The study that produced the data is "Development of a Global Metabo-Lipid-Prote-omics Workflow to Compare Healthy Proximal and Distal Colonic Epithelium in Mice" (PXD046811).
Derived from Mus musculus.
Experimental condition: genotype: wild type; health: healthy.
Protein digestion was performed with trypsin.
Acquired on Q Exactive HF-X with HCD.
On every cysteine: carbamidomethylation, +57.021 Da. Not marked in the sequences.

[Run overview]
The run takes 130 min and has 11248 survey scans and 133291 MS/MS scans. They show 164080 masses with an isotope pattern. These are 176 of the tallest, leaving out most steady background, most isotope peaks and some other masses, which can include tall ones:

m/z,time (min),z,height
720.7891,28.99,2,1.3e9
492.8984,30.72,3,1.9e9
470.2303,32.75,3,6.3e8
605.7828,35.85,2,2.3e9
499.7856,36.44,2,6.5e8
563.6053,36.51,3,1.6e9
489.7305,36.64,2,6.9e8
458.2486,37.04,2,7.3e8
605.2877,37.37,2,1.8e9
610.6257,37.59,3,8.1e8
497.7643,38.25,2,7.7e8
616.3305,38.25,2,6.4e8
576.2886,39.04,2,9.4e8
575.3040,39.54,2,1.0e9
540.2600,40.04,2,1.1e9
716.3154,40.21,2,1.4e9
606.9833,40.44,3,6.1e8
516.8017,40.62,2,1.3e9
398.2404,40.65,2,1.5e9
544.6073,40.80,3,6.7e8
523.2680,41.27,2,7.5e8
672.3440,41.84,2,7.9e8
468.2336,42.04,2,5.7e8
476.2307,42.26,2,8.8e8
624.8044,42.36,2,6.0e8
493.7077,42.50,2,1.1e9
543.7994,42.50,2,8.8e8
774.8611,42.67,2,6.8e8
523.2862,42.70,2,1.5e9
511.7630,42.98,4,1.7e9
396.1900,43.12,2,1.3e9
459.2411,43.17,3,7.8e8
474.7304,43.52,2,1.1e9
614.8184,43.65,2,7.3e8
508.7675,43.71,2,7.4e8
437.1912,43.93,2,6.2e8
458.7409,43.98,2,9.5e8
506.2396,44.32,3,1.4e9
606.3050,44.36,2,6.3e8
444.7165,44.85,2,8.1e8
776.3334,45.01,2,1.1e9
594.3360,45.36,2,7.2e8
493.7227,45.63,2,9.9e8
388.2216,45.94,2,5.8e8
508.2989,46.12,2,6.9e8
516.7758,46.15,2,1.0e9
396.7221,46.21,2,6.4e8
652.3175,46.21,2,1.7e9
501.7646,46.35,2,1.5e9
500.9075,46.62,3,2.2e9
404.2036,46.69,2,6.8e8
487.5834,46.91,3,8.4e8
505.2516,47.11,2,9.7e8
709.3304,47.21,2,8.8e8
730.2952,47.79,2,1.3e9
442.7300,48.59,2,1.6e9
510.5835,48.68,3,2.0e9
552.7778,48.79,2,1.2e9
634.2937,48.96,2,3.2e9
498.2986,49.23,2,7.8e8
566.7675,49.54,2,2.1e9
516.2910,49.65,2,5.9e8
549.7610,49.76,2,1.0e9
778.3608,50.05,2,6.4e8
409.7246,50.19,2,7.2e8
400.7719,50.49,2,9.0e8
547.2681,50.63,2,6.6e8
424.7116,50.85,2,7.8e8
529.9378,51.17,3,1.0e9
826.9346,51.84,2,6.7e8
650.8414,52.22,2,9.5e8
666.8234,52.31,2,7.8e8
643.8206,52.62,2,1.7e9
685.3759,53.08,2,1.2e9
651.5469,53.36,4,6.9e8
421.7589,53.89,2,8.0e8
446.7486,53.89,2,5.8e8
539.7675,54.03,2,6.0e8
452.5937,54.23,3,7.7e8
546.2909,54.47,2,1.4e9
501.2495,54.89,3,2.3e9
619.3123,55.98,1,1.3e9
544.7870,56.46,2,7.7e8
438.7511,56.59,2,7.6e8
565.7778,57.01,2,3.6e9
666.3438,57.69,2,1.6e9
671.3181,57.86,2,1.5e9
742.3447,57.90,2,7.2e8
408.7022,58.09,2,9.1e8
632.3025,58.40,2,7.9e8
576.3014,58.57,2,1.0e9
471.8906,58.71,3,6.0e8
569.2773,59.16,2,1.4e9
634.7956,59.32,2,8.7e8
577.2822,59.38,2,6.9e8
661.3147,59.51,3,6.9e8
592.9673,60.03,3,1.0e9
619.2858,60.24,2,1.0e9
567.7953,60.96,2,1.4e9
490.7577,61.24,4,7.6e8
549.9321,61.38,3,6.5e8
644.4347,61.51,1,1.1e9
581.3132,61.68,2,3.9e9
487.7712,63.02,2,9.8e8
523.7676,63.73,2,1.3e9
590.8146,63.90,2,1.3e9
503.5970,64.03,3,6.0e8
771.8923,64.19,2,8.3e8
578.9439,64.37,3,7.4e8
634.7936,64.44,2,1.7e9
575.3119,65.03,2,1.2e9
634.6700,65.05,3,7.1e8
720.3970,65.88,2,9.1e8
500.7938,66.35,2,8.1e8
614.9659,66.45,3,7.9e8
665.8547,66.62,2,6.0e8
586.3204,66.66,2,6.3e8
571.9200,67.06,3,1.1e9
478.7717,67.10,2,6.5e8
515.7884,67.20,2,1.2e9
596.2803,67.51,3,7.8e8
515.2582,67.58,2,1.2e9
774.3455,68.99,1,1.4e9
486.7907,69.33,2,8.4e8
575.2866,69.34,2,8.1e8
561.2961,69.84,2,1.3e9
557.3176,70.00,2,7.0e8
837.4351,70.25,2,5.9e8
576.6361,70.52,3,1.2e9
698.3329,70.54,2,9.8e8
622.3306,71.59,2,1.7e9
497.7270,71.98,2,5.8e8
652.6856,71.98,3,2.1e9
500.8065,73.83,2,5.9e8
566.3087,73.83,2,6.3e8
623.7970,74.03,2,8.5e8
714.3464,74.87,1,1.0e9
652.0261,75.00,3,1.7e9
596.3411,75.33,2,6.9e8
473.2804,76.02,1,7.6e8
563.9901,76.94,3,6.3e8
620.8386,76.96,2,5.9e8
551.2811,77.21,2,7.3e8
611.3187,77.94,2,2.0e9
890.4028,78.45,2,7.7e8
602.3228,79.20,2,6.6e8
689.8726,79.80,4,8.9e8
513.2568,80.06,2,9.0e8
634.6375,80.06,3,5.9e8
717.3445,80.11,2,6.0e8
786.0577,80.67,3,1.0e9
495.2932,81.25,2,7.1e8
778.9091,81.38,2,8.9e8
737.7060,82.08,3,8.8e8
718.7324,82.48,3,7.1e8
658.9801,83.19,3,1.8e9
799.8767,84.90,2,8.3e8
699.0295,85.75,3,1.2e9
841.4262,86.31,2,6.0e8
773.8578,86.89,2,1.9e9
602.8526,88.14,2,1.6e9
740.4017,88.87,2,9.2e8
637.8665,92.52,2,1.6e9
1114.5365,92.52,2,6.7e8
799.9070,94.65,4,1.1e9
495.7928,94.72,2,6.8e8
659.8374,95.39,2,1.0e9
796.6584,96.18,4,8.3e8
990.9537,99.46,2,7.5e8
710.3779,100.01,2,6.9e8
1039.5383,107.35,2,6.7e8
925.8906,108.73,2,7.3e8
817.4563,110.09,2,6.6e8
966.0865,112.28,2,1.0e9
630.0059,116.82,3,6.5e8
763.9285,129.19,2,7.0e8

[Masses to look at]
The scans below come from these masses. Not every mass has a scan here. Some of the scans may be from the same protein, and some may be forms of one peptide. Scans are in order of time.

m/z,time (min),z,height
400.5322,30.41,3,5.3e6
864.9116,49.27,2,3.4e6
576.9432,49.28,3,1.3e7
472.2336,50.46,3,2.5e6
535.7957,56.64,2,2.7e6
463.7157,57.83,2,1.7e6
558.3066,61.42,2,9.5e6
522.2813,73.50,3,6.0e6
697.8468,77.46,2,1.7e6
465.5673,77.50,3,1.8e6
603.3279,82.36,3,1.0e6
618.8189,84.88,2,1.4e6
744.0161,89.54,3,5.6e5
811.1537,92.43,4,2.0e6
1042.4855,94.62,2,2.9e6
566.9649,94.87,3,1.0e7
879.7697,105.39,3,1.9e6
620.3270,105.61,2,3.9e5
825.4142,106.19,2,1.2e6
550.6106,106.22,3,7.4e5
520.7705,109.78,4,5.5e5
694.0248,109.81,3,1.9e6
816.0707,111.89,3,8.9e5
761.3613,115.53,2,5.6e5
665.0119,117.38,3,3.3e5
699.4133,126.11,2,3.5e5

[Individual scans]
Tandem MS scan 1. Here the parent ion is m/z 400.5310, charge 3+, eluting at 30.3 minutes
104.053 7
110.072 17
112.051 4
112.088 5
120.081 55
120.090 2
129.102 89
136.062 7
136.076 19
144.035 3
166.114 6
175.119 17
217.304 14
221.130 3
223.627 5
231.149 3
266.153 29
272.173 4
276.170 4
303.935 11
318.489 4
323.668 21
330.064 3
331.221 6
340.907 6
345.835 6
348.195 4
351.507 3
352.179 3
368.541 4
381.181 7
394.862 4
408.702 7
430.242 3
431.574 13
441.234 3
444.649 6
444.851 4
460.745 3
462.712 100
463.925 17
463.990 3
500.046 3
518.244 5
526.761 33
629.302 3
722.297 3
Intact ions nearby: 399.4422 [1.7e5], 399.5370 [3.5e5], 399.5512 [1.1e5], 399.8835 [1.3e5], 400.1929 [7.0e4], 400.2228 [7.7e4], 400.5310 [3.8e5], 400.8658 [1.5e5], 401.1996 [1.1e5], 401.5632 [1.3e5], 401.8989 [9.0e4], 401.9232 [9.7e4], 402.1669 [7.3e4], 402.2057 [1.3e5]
Rank 1: FKYDDAERR
Confidence: 0.99
Source protein: Elongation factor 1-delta (Eef1d, P57776)
Fragment annotation: 462.71 y7^2, 120.08 immonium F, 526.76 y8^2, 266.15 y4^2, 323.67 y5^2, 136.08 immonium Y, 175.12 y1, 381.18 y6^2, 166.11 y2^2, 331.22 y2, 518.24 y8-NH3^2, 112.09 immonium R-NH3, 276.17 b2, 351.51 y8^3, 629.30 y5-NH3

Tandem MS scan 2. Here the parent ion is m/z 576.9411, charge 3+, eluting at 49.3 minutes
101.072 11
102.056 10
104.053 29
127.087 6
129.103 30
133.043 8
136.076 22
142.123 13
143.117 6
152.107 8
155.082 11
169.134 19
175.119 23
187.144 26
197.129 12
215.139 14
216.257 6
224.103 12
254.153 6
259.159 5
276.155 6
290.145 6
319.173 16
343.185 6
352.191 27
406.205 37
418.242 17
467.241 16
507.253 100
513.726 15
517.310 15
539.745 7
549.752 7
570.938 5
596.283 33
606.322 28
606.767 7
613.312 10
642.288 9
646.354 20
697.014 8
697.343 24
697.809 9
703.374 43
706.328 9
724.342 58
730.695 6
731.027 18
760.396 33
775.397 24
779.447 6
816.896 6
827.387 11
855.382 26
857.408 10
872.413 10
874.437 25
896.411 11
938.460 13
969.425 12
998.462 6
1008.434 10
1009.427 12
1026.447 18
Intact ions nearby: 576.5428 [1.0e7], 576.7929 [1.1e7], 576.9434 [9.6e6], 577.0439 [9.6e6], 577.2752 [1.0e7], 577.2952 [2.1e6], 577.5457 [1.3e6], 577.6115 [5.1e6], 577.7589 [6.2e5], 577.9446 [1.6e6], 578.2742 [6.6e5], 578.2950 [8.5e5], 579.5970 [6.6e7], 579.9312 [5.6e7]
Rank 1: RFYEQMNGPVTSGSR
Confidence: 0.99
Source protein: Elongation factor 1-delta (Eef1d, P57776)
Fragment annotation: 507.25 y5, 724.34 b5, 703.37 y7, 406.21 y4, 760.40 y8, 596.28 b4, 104.05 immonium M, 606.32 y6, 352.19 y7^2, 855.38 b6, 874.44 y9, 175.12 y1, 136.08 immonium Y, 169.13 internal PV-CO, 1026.45 b8, 467.24 b3, 319.17 y3, 513.73 b8^2, 1009.43 b8-NH3, 969.43 b7, 197.13 internal PV, 101.07 immonium Q, 827.39 a6, 155.08 internal GP, 102.06 immonium E, 857.41 y9-NH3, 1008.43 b8-H2O, 706.33 b5-H2O, 127.09 internal GP-CO, 343.19 y7-H2O^2, 570.94 precursor-H2O^3

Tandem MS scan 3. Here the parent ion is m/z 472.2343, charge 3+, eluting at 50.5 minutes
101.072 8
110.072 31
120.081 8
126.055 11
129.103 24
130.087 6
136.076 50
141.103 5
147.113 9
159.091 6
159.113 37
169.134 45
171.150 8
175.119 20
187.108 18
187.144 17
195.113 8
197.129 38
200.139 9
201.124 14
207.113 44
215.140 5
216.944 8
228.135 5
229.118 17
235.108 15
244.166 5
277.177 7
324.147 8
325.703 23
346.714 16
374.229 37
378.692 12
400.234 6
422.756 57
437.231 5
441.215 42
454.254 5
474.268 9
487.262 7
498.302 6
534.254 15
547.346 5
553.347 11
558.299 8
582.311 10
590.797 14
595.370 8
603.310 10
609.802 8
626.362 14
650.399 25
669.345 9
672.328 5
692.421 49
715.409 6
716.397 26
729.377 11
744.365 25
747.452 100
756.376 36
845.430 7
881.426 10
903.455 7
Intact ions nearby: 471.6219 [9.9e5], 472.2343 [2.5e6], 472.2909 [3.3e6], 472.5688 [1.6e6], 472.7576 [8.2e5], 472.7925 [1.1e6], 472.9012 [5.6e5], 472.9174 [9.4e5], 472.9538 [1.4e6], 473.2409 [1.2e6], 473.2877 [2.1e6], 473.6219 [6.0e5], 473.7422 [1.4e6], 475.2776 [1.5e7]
Rank 1: AYLWHGEASGPAR
Confidence: 0.99
Source protein: Receptor-type tyrosine-protein phosphatase N2 (Ptprn2, P80560)
Fragment annotation: 136.08 immonium Y, 207.11 a2, 441.22 y9^2, 110.07 immonium H, 744.37 y8, 175.12 y1, 235.11 b2, 534.25 y10^2, 590.80 y11^2, 881.43 y9, 558.30 y6, 487.26 y5, 400.23 y4, 159.09 immonium W, 437.23 internal LWH, 672.33 y12^2
Likely also present: KQLQQVPGLLHR (3+, m/z 472.95): 498.30 b4, 595.37 y5, 626.36 b5, 692.42 y6

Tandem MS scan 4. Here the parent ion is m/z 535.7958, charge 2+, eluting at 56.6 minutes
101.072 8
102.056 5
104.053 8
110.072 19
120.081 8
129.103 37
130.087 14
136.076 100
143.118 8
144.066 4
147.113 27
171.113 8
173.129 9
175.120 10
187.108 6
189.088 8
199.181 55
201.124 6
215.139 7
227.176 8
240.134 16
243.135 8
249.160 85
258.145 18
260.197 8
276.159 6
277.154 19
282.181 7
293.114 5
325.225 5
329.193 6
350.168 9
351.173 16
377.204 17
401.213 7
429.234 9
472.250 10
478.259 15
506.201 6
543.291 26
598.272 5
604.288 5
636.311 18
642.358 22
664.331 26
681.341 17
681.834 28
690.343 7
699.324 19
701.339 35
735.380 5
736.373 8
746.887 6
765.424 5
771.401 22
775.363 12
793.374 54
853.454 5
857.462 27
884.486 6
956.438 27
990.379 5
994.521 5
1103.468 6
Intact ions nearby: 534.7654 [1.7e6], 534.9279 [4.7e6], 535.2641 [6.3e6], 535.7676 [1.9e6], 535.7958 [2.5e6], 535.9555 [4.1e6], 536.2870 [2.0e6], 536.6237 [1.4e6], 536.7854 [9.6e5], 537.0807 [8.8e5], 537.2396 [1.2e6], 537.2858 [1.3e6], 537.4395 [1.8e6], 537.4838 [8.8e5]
Rank 1: VSIEVAAPER
Confidence: 0.90
Source protein: Synaptotagmin-like protein 1 (Sytl1, Q99N80)
Fragment annotation: 543.29 y5, 642.36 y6, 771.40 y7, 472.25 y4, 175.12 y1, 429.23 b4, 401.21 y3, 282.18 b3-H2O, 187.11 b2, 884.49 y8, 102.06 immonium E

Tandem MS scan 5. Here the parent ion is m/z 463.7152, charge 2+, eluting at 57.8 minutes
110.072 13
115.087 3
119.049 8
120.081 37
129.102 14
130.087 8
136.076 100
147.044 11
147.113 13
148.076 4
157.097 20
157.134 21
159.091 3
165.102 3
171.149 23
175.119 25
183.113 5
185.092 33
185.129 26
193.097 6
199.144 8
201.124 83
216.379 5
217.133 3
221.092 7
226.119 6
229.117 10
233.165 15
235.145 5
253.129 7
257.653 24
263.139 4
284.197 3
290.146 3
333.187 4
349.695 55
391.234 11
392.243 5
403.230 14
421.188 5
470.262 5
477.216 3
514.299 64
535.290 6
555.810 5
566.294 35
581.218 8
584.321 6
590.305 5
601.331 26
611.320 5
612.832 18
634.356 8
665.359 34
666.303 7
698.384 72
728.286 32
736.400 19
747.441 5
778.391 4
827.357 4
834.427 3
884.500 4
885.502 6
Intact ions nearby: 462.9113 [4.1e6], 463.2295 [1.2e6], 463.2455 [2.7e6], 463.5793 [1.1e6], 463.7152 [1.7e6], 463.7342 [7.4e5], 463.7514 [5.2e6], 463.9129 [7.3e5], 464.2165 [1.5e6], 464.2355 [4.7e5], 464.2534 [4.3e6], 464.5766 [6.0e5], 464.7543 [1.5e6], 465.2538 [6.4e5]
Rank 1: VVFCMDR
Confidence: 0.90
Source protein: DnaJ homolog subfamily C member 7 (Dnajc7, Q9QYI3)
Fragment annotation: 120.08 immonium F, 728.29 y5, 175.12 y1, 171.15 a2, 199.14 b2, 581.22 y4, 421.19 y3, 827.36 y6, 290.15 y2
Likely also present: YGGPQHIVGSPFK (3+, m/z 462.91): 147.11 y1, 221.09 b2, 391.23 y3, 535.29 y5, 634.36 y6, 747.44 y7, 884.50 y8

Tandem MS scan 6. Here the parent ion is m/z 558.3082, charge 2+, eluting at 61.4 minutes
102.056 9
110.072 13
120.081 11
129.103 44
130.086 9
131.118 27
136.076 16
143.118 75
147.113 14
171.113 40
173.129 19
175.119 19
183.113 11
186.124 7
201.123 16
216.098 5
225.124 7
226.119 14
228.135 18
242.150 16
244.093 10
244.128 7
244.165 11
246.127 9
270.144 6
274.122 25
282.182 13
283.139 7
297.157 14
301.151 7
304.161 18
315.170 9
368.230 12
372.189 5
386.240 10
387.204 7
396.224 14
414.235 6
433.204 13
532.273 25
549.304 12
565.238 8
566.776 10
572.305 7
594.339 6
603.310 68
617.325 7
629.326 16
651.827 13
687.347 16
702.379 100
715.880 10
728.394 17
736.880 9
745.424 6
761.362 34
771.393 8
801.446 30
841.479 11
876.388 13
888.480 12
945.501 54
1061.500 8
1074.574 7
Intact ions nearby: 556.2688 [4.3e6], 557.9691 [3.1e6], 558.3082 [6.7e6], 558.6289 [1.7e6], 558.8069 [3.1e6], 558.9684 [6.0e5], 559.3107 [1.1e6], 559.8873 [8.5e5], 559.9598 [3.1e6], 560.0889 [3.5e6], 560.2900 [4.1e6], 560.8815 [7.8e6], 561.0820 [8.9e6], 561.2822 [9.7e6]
Rank 1: GLGSVVAVEER
Confidence: 0.99
Source protein: Epididymis-specific alpha-mannosidase (Man2b2, O54782)
Fragment annotation: 702.38 y6, 143.12 a2, 603.31 y5, 945.50 y9, 171.11 b2, 801.45 y7, 532.27 y4, 175.12 y1, 228.14 b3, 304.16 y2, 396.22 b5-H2O, 226.12 internal GSV-H2O, 297.16 b4-H2O, 433.20 y3, 888.48 y8, 549.30 precursor-H2O^2, 386.24 a5, 102.06 immonium E, 315.17 b4, 244.13 internal GSV, 414.24 b5

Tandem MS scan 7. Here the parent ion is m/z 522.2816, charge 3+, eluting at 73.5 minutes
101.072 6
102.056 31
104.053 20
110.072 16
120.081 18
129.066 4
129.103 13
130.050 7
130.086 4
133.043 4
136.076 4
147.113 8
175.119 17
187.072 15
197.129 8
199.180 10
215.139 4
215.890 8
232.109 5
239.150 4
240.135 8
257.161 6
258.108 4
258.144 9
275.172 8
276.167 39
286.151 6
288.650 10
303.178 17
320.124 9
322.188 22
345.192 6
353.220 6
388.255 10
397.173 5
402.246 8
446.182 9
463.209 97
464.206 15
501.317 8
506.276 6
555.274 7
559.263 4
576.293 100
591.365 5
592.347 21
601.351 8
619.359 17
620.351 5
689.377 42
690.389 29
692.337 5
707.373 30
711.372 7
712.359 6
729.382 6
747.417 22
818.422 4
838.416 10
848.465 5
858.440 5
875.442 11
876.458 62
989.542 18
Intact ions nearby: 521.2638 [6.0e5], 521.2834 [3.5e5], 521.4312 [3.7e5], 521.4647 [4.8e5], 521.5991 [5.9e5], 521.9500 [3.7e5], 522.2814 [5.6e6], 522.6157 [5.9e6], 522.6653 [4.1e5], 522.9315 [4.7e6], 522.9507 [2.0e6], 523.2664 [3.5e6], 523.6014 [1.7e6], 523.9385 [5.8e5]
Rank 1: LAHPSLAGELLCQR
Confidence: 0.99
Source protein: Epididymis-specific alpha-mannosidase (Man2b2, O54782)
Fragment annotation: 576.29 y4, 463.21 y3, 876.46 b9, 689.38 y5, 102.06 immonium E, 690.39 b7, 322.19 b3, 747.42 b8, 989.54 b10, 175.12 y1, 303.18 y2, 619.36 b6, 110.07 immonium H, 187.07 internal GE, 875.44 y7, 288.65 y4^2, 446.18 y3-NH3, 601.35 b6-H2O, 506.28 b5, 286.15 y2-NH3, 345.19 y5^2, 101.07 immonium Q, 848.47 a9, 591.37 a6, 232.11 y3^2, 818.42 y6, 129.07 internal AG, 559.26 y4-NH3, 258.11 internal AGE, 133.04 immonium C(cam)
Likely also present: QKITEEMDGFLQK (3+, m/z 522.93): 147.11 y1, 257.16 b2, 275.17 y2, 388.26 y3, 592.35 y5, 707.37 y6, 729.38 b6, 838.42 y7

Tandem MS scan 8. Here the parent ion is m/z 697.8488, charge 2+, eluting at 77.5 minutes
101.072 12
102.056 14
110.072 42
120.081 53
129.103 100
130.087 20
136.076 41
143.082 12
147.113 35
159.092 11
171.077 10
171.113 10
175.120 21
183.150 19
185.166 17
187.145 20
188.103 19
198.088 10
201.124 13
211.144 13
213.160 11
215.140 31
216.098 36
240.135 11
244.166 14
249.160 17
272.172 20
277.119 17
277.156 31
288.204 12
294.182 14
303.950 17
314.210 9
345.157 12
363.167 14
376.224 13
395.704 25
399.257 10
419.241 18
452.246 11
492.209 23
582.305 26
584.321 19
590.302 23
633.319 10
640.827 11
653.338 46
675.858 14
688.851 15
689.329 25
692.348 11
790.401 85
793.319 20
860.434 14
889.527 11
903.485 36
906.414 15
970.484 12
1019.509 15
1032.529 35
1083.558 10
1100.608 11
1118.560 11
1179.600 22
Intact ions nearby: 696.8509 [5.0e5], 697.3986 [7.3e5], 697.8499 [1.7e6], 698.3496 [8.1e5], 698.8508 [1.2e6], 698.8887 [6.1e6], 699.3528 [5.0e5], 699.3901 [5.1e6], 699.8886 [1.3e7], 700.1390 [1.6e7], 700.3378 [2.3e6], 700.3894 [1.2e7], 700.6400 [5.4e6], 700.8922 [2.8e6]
Rank 1: NTFEIHAYFPR
Confidence: 0.99
Source protein: Sucrase-isomaltase, intestinal (Mgam2-ps, A0A571BDS5)
Fragment annotation: 790.40 y6, 120.08 immonium F, 653.34 y5, 110.07 immonium H, 136.08 immonium Y, 903.49 y7, 216.10 b2, 1032.53 y8, 582.31 y4, 395.70 y6^2, 689.33 precursor-NH3^2, 492.21 b4, 590.30 y9^2, 1179.60 y9, 175.12 y1, 272.17 y2, 188.10 a2, 419.24 y3, 277.12 internal FE, 102.06 immonium E, 363.17 b3, 345.16 b3-H2O, 640.83 y10^2, 452.25 y7^2, 198.09 b2-H2O

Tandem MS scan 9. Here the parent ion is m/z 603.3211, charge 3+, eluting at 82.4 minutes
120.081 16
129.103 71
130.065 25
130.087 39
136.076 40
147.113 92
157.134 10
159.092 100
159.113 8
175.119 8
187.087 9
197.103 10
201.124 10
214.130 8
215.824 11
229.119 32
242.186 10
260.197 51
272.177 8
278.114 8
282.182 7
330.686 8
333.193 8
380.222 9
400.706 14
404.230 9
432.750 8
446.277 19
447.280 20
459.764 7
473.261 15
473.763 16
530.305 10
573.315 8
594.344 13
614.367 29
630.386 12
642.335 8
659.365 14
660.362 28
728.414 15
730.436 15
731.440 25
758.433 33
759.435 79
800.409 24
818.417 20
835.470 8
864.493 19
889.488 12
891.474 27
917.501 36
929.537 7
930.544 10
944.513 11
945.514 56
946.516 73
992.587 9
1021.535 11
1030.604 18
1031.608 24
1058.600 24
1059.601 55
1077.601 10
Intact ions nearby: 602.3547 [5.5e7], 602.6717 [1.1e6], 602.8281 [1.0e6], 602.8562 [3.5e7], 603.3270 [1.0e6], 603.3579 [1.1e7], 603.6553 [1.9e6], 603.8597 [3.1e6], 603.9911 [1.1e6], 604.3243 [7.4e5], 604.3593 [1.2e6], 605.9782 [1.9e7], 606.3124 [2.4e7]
Rank 1: RPVGYSASVYNPLAWK
Confidence: 0.99
Source protein: Epididymis-specific alpha-mannosidase (Man2b2, O54782)
Fragment annotation: 159.09 immonium W, 147.11 y1, 129.10 y1-H2O, 136.08 immonium Y, 130.09 y1-NH3, 614.37 y5, 891.47 y7, 800.41 b8-H2O, 818.42 b8, 728.41 y6, 400.71 b8-H2O^2, 404.23 y3, 333.19 y2, 573.32 b5, 642.34 b6-H2O, 282.18 internal PLA

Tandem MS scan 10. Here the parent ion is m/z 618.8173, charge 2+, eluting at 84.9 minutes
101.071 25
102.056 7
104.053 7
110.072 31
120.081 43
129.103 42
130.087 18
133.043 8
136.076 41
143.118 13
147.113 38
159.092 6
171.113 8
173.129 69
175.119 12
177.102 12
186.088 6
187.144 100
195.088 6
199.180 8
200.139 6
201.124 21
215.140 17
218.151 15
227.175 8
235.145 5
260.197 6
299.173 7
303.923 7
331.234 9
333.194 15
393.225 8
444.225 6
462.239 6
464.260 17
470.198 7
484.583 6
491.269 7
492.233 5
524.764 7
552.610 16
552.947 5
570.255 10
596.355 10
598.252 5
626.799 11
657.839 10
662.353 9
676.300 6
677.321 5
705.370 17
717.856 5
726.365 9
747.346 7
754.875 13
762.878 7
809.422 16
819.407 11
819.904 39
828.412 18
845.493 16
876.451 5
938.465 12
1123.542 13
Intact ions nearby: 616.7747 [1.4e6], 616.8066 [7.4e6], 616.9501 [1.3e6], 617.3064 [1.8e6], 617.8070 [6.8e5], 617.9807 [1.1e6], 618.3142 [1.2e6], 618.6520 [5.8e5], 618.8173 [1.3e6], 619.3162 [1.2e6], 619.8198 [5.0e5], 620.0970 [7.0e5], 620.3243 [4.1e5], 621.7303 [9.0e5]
Rank 1: LGQEFSIEWK
Confidence: 0.99
Source protein: Sucrase-isomaltase, intestinal (Mgam2-ps, A0A571BDS5)
Fragment annotation: 120.08 immonium F, 129.10 y1-H2O, 147.11 y1, 101.07 immonium Q, 130.09 y1-NH3, 809.42 y6, 333.19 y2, 1123.54 y9, 143.12 a2, 938.47 y7, 662.35 y5, 171.11 b2, 524.76 y8-H2O^2, 102.06 immonium E, 299.17 b3, 159.09 immonium W, 462.24 y3, 444.23 y3-H2O

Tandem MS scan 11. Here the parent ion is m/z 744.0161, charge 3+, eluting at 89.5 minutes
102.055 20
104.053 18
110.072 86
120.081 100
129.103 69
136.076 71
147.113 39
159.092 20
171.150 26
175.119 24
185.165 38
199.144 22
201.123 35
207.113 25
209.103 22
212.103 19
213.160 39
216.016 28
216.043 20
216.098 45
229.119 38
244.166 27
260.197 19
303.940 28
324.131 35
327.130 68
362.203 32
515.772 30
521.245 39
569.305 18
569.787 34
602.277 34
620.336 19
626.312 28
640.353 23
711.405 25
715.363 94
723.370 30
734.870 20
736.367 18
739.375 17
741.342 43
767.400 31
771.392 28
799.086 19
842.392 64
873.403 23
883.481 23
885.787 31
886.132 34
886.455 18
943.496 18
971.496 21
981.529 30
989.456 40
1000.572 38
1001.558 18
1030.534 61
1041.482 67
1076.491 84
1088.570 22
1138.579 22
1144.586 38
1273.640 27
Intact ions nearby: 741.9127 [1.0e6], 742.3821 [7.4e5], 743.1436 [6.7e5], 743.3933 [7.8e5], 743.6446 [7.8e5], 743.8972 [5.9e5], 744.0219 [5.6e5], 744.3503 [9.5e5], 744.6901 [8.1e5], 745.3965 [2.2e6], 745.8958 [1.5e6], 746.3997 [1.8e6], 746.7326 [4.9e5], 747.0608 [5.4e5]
Rank 1: VMSHFLPNDLSFTDTYSQK
Confidence: 0.90
Source protein: DDB1- and CUL4-associated factor 11 (Dcaf11, Q91VU6)
Fragment annotation: 120.08 immonium F, 715.36 b6, 110.07 immonium H, 1076.49 y9, 136.08 immonium Y, 129.10 y1-H2O, 327.13 internal PND, 1041.48 b9, 842.39 y7, 741.34 y6, 989.46 y8, 521.25 b9^2, 147.11 y1, 602.28 b5, 362.20 y3, 626.31 y5, 104.05 immonium M

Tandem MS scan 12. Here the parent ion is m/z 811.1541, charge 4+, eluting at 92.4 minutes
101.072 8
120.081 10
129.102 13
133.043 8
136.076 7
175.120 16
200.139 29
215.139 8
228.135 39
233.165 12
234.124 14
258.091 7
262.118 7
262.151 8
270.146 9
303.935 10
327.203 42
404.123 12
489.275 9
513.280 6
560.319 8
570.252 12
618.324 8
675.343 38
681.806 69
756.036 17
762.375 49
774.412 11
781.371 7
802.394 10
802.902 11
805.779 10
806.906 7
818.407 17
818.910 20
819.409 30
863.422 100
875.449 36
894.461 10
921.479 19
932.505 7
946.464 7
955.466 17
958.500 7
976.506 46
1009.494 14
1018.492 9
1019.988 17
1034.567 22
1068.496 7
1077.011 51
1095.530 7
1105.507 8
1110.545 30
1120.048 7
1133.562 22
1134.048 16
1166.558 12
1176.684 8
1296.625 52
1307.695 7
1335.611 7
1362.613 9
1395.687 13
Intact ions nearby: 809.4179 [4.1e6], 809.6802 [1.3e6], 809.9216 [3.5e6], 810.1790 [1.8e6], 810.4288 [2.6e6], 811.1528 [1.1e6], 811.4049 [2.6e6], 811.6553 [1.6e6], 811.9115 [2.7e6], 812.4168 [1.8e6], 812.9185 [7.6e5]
Rank 1: NFGEEKIPQSHIQQICENILTSGENLSR
Confidence: 0.99
Source protein: Glutathione S-transferase LANCL1 (Lancl1, O89112)
Fragment annotation: 863.42 y8, 1077.01 b18^2, 762.38 y7, 976.51 y9, 675.34 y6, 875.45 b15^2, 819.41 b14^2+i, 1133.56 b19^2, 818.91 b14^2, 756.04 b19^3, 955.47 b16^2, 818.41 b7, 1019.99 b17^2, 175.12 y1, 234.12 a2, 404.12 internal CEN, 120.08 immonium F, 489.28 y4, 133.04 immonium C(cam), 618.32 y5, 101.07 immonium Q, 262.15 y2, 215.14 internal LT, 958.50 y9-H2O, 262.12 b2, 1068.50 b18-NH3^2, 806.91 precursor-NH3^4, 946.46 b16-H2O^2
Likely also present: NLVWTDSDQLLYR (2+, m/z 811.91): 228.14 b2, 327.20 b3, 513.28 b4, 1009.49 y8, 1110.55 y9, 1296.63 y10, 1395.69 y11

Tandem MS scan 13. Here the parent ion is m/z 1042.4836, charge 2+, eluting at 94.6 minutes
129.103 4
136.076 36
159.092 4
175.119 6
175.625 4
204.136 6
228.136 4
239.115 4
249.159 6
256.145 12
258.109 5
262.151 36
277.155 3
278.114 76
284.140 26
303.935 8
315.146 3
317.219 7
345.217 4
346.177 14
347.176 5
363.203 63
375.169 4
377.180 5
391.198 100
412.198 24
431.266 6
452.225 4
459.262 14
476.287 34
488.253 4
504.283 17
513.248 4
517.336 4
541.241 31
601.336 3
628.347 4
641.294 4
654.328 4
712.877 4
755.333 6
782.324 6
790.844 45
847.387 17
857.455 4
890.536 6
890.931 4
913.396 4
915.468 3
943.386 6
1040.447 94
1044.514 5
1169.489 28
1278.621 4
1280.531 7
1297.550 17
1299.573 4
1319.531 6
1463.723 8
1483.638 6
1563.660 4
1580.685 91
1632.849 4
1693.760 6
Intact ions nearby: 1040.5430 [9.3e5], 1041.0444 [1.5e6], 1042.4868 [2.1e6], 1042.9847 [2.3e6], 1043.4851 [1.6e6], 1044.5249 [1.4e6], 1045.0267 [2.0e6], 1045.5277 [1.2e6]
Rank 1: GGYILPWQEPGMNTYDSR
Confidence: 0.99
Source protein: Sucrase-isomaltase, intestinal (Mgam2-ps, A0A571BDS5)
Fragment annotation: 391.20 b4, 1040.45 y9, 1580.69 y13, 278.11 b3, 363.20 a4, 790.84 y13^2, 136.08 immonium Y, 262.15 y2, 476.29 a5, 541.24 internal PWQE, 1169.49 y10, 284.14 internal PW, 412.20 internal PWQ, 847.39 y14^2, 1297.55 y11, 504.28 b5, 256.15 internal PW-CO, 1280.53 y11-NH3, 1483.64 y12, 782.32 y13-NH3^2, 249.16 internal YI-CO, 943.39 y8, 755.33 y6, 175.12 y1, 1693.76 y14, 258.11 internal QE, 377.18 y3, 1044.51 b9, 159.09 immonium W, 641.29 y5, 1563.66 y13-NH3, 915.47 b8, 315.15 internal WQ, 601.34 b6, 277.16 internal YI

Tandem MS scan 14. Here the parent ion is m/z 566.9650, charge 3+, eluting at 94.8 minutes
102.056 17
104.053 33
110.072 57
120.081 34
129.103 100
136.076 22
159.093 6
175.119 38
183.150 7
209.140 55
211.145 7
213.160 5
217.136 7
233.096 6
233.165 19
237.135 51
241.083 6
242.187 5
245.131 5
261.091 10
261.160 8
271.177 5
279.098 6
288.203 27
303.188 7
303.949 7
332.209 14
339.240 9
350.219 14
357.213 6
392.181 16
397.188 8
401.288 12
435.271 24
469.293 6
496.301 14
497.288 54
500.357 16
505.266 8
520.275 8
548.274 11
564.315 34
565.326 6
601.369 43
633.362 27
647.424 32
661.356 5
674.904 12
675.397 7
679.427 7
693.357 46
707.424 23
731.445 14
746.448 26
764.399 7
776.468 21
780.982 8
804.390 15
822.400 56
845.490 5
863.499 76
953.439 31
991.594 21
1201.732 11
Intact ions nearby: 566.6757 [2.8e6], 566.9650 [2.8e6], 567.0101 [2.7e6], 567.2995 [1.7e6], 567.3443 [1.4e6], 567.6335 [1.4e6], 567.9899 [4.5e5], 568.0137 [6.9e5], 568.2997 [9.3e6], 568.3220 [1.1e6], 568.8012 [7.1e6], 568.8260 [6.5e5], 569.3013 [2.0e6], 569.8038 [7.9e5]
Rank 1: IKDYLLMEEEFIR
Confidence: 0.99
Source protein: 26S proteasome regulatory subunit 4 (Psmc1, P62192)
Fragment annotation: 822.40 y6, 693.36 y5, 175.12 y1, 120.08 immonium F, 564.32 y4, 104.05 immonium M, 953.44 y7, 288.20 y2, 633.36 b5, 746.45 b6, 435.27 y3, 136.08 immonium Y, 102.06 immonium E, 392.18 internal DYL, 804.39 y6-H2O, 505.27 internal DYLL, 520.28 b4, 357.21 b3, 271.18 y2-NH3, 242.19 b2

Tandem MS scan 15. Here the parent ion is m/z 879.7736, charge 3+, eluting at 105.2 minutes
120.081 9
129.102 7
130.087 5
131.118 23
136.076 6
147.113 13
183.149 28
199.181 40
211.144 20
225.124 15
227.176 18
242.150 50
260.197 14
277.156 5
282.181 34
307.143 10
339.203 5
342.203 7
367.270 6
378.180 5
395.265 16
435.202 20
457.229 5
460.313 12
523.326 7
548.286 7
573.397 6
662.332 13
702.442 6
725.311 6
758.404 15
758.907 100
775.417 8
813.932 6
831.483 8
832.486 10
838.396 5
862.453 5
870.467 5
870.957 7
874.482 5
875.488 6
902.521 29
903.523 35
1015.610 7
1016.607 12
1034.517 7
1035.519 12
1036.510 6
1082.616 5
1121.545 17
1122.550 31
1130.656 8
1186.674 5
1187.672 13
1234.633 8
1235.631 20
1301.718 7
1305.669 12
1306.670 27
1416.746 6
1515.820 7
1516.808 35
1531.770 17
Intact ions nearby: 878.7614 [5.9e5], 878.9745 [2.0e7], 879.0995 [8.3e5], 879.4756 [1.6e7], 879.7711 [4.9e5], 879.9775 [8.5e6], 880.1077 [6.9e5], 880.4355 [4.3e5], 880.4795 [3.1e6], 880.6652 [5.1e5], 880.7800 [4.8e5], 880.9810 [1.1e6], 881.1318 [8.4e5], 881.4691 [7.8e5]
Rank 1: YLYVLEFSDYPGIHEPLEPEVK
Confidence: 0.60
Could also be: VSVEEFFNDLNNFRTSFM(ox)LALK (confidence 0.15)
Source protein: Carboxypeptidase N catalytic chain (Cpn1, Q9JJN5), if the peptide is right
Fragment annotation (top candidate): 147.11 y1, 120.08 immonium F, 129.10 y1-H2O, 136.08 immonium Y, 277.16 b2, 130.09 y1-NH3

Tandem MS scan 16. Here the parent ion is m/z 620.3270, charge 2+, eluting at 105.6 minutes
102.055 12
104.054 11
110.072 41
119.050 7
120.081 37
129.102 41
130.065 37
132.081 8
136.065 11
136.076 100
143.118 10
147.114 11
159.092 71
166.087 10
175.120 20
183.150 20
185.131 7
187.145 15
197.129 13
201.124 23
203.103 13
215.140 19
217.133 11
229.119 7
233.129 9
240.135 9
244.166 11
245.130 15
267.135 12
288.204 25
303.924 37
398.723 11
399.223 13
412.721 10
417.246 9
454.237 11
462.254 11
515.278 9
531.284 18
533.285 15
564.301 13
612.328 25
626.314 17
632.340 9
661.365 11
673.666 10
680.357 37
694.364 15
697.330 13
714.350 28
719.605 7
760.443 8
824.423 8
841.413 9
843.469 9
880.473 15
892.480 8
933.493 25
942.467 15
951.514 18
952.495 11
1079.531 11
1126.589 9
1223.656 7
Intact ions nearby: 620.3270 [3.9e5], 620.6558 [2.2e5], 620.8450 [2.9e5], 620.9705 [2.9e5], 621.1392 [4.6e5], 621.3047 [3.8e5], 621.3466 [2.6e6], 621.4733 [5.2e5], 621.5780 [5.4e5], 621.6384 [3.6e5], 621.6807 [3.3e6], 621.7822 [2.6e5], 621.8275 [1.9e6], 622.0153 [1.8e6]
Rank 1: no confident match

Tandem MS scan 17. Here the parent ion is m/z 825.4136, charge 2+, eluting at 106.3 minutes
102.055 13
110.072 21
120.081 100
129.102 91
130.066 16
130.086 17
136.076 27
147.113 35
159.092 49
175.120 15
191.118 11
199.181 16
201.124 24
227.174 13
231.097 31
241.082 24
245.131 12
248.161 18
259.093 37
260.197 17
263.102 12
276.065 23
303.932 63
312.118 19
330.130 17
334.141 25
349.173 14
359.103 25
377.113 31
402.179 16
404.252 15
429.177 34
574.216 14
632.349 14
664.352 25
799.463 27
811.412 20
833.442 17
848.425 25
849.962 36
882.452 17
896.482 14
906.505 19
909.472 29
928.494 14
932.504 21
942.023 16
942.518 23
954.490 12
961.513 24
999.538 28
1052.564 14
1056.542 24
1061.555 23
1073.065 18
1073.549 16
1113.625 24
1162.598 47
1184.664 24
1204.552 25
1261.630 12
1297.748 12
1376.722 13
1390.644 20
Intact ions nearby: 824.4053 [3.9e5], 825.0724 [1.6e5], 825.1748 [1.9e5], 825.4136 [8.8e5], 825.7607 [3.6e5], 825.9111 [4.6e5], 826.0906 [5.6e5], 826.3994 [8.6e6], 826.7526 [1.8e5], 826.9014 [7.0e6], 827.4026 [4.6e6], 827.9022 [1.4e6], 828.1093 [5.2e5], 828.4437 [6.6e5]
Rank 1: KMENWLSEWWLK
Confidence: 0.99
Source protein: Carnitine O-acetyltransferase (Crat, P47934)
Fragment annotation: 129.10 y1-H2O, 159.09 immonium W, 147.11 y1, 1204.55 b9, 848.43 y6, 961.51 y7, 1390.64 b10, 130.09 y1-NH3, 260.20 y2, 632.35 y4, 102.06 immonium E, 1261.63 y9
Likely also present: CDTLTEVDLVDLMK (2+, m/z 826.40): 276.07 b2, 377.11 b3, 833.44 y7, 1061.56 y9, 1162.60 y10

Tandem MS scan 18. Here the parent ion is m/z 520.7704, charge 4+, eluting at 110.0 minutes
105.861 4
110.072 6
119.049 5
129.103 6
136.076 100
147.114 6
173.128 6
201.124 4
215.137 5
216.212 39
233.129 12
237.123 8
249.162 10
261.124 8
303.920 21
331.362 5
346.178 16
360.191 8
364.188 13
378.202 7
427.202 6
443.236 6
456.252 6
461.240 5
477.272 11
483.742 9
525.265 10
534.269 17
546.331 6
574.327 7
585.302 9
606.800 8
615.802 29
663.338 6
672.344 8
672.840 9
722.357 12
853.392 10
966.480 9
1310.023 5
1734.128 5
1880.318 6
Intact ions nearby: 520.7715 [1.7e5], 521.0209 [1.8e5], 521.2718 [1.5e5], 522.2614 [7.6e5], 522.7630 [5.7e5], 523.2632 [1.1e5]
Rank 1: YSLLPYLYTLMHEAHTK
Confidence: 0.99
Source protein: Sucrase-isomaltase, intestinal (Mgam2-ps, A0A571BDS5)
Fragment annotation: 136.08 immonium Y, 615.80 y10^2, 534.27 y9^2, 346.18 b3-H2O, 364.19 b3, 233.13 internal PY-CO, 722.36 y6, 477.27 b4, 525.27 y9-H2O^2, 853.39 y7, 585.30 y5, 966.48 y8, 672.84 y11^2+i, 483.74 y8^2, 606.80 y10-H2O^2, 261.12 internal PY, 672.34 y11^2, 360.19 internal LYT-H2O, 574.33 b5, 378.20 internal LYT, 546.33 a5, 456.25 y4, 427.20 y7^2, 663.34 y11-H2O^2, 110.07 immonium H, 173.13 internal SL-CO, 129.10 y1-H2O, 147.11 y1, 201.12 internal SL

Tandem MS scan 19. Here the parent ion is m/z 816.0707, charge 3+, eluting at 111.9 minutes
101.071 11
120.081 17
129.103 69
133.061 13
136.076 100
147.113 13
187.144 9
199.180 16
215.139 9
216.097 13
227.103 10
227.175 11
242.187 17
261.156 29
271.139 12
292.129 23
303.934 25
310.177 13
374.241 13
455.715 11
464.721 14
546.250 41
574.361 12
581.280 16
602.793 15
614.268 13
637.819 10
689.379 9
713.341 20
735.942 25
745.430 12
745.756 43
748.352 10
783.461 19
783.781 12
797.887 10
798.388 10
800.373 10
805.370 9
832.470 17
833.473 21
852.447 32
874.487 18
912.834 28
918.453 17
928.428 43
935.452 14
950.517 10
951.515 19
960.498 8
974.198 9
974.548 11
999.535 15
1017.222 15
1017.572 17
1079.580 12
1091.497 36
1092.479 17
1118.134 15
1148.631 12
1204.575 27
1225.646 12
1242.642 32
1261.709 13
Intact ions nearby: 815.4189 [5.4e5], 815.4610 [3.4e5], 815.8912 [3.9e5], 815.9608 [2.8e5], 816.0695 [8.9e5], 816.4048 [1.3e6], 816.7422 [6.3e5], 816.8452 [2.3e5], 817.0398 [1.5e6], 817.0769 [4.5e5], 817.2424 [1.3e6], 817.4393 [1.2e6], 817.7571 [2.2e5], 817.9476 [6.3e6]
Rank 1: CRAPEVSQYIYQVYDSILKN
Confidence: 0.90
Source protein: AP-2 complex subunit beta (Ap2b1, Q9DBG3)
Fragment annotation: 136.08 immonium Y, 928.43 b8, 546.25 b9^2, 1091.50 b9, 1242.64 y10, 852.45 y7, 261.16 y2, 1204.58 b10, 292.13 internal QY, 713.34 b6, 951.52 y8, 242.19 internal LK, 199.18 internal IL-CO, 602.79 b10^2, 464.72 b8^2, 374.24 y3, 216.10 internal SQ, 614.27 b5, 133.06 y1, 1079.58 y9, 574.36 y5, 101.07 immonium Q, 227.18 internal IL, 455.72 b8-H2O^2, 798.39 b13^2+i, 748.35 b12^2, 227.10 internal PE, 797.89 b13^2, 800.37 b7, 689.38 y6

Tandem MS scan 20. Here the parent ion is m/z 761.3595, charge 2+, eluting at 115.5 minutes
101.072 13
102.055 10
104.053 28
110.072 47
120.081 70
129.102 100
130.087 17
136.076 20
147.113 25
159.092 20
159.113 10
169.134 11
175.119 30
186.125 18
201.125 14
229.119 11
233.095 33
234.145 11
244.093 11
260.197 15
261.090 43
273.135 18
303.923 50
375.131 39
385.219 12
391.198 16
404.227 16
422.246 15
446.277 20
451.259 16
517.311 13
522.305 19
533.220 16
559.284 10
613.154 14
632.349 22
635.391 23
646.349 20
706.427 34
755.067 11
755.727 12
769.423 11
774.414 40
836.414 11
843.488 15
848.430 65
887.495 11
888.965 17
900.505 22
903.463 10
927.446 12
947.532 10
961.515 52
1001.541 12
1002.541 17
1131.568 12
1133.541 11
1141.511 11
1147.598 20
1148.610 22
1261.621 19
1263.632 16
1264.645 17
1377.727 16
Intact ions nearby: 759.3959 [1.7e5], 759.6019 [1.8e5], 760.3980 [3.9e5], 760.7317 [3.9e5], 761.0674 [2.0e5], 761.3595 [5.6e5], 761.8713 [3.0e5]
Relative to scan 17, the neutral mass is about 128.11 Da lighter. Recurring here: that scan's y1, y2, y4, y6, y7 and y9.
Rank 1: MENWLSEWWLK
Confidence: 0.90
Source protein: Carnitine O-acetyltransferase (Crat, P47934)
Fragment annotation: 129.10 y1-H2O, 848.43 y6, 961.52 y7, 261.09 b2, 375.13 b3, 233.10 a2, 104.05 immonium M, 147.11 y1, 632.35 y4, 1148.61 y8+i, 159.09 immonium W, 1147.60 y8, 446.28 y3, 1261.62 y9, 130.09 y1-NH3, 260.20 y2, 102.06 immonium E
Likely also present: KFDLGQDVIDFTGHALALYR (3+, m/z 760.40): 175.12 y1, 391.20 b3, 522.31 y4, 635.39 y5, 706.43 y6, 843.49 y7, 900.51 y8, 903.46 b8, 1131.57 b10

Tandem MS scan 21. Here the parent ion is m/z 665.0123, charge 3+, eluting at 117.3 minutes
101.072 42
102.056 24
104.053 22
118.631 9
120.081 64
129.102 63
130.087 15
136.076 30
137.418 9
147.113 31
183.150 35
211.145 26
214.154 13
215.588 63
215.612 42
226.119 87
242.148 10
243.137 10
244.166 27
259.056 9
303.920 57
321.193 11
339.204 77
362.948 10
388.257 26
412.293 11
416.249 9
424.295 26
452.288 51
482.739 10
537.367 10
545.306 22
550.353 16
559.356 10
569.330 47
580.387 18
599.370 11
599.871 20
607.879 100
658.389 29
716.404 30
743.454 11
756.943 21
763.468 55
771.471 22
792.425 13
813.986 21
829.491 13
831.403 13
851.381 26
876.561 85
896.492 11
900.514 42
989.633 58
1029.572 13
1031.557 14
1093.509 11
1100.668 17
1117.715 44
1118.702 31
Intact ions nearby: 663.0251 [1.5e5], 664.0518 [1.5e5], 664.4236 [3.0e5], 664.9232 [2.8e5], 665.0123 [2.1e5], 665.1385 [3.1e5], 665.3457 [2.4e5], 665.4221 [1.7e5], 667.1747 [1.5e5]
Rank 1: DSKYVEELEALFPDLPK
Confidence: 0.99
Source protein: Exopolyphosphatase PRUNE1 (Prune1, Q8BIW1)
Fragment annotation: 120.08 immonium F, 129.10 y1-H2O, 569.33 y5, 900.51 y8, 147.11 y1, 716.40 y6, 136.08 immonium Y, 244.17 y2, 851.38 b7, 102.06 immonium E, 130.09 y1-NH3, 1029.57 y9, 829.49 y7, 1093.51 b9, 482.74 b8^2
Likely also present: LPQILVYLGALK (2+, m/z 664.42): 211.15 b2, 339.20 b3, 388.26 y4, 452.29 b4, 876.56 y8

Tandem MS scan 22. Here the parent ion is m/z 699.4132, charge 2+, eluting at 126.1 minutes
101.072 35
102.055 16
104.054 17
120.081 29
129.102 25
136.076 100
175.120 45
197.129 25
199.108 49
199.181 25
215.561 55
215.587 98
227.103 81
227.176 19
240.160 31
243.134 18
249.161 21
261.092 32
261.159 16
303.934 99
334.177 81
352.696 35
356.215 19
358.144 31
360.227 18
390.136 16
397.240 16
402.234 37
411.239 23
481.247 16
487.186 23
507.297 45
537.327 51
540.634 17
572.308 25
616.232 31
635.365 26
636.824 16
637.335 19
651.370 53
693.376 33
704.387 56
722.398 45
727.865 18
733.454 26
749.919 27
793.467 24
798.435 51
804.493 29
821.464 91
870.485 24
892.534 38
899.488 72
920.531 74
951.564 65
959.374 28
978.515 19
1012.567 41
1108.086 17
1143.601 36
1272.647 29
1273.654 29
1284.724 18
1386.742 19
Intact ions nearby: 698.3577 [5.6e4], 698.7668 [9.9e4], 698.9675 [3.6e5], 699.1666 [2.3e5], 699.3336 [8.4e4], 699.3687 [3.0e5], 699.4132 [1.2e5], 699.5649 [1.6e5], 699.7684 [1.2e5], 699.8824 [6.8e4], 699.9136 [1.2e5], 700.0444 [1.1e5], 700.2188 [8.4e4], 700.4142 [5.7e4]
Rank 1: IGYIFALLFVNK
Confidence: 0.99
Source protein: Glutathione S-transferase LANCL1 (Lancl1, O89112)
Fragment annotation: 136.08 immonium Y, 334.18 b3, 951.56 y8, 507.30 y4, 804.49 y7, 120.08 immonium F, 733.45 y6, 129.10 y1-H2O, 360.23 y3, 1284.72 y11, 261.16 y2

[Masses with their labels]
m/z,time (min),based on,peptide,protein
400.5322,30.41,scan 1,FKYDDAERR,Eef1d
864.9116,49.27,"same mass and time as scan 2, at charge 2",RFYEQMNGPVTSGSR,Eef1d
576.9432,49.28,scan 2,RFYEQMNGPVTSGSR,Eef1d
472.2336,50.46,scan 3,AYLWHGEASGPAR,Ptprn2
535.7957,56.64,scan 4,VSIEVAAPER,Sytl1
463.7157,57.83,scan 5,VVFCMDR,Dnajc7
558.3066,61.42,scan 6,GLGSVVAVEER,Man2b2
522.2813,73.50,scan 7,LAHPSLAGELLCQR,Man2b2
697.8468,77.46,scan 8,NTFEIHAYFPR,Mgam2-ps
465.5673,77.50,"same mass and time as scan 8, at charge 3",NTFEIHAYFPR,Mgam2-ps
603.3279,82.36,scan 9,RPVGYSASVYNPLAWK,Man2b2
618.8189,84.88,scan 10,LGQEFSIEWK,Mgam2-ps
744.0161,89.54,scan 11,VMSHFLPNDLSFTDTYSQK,Dcaf11
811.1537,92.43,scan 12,NFGEEKIPQSHIQQICENILTSGENLSR,Lancl1
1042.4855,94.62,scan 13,GGYILPWQEPGMNTYDSR,Mgam2-ps
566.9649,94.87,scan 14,IKDYLLMEEEFIR,Psmc1
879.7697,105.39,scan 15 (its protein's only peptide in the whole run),YLYVLEFSDYPGIHEPLEPEVK (uncertain),"Cpn1, if the peptide is right (rests on one peptide)"
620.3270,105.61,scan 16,unlabelled,-
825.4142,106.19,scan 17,KMENWLSEWWLK,Crat
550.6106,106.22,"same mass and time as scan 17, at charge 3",KMENWLSEWWLK,Crat
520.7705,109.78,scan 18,YSLLPYLYTLMHEAHTK,Mgam2-ps
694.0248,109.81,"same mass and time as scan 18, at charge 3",YSLLPYLYTLMHEAHTK,Mgam2-ps
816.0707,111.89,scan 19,CRAPEVSQYIYQVYDSILKN,Ap2b1
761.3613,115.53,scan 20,MENWLSEWWLK,Crat
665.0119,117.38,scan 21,DSKYVEELEALFPDLPK,Prune1
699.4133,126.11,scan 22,IGYIFALLFVNK,Lancl1

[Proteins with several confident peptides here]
- Scans 1 and 2: 2 peptides of Elongation factor 1-delta (Eef1d, P57776). These scans cover residues 16-38 of its 281 residues.
- Scans 6, 7 and 9: 3 peptides of Epididymis-specific alpha-mannosidase (Man2b2, O54782). These scans cover residues 483-498, 696-709 and 953-963 of its 1018 residues.
- Scans 8, 10, 13 and 18: 4 peptides of Sucrase-isomaltase, intestinal (Mgam2-ps, A0A571BDS5). These scans cover residues 898-907, 1574-1590, 1630-1640 and 1674-1691 of its 2379 residues.
- Scans 12 and 22: 2 peptides of Glutathione S-transferase LANCL1 (Lancl1, O89112). These scans cover residues 156-195 of its 399 residues.
- Scans 17 and 20: 2 peptides of Carnitine O-acetyltransferase (Crat, P47934). These scans cover residues 93-104 of its 626 residues.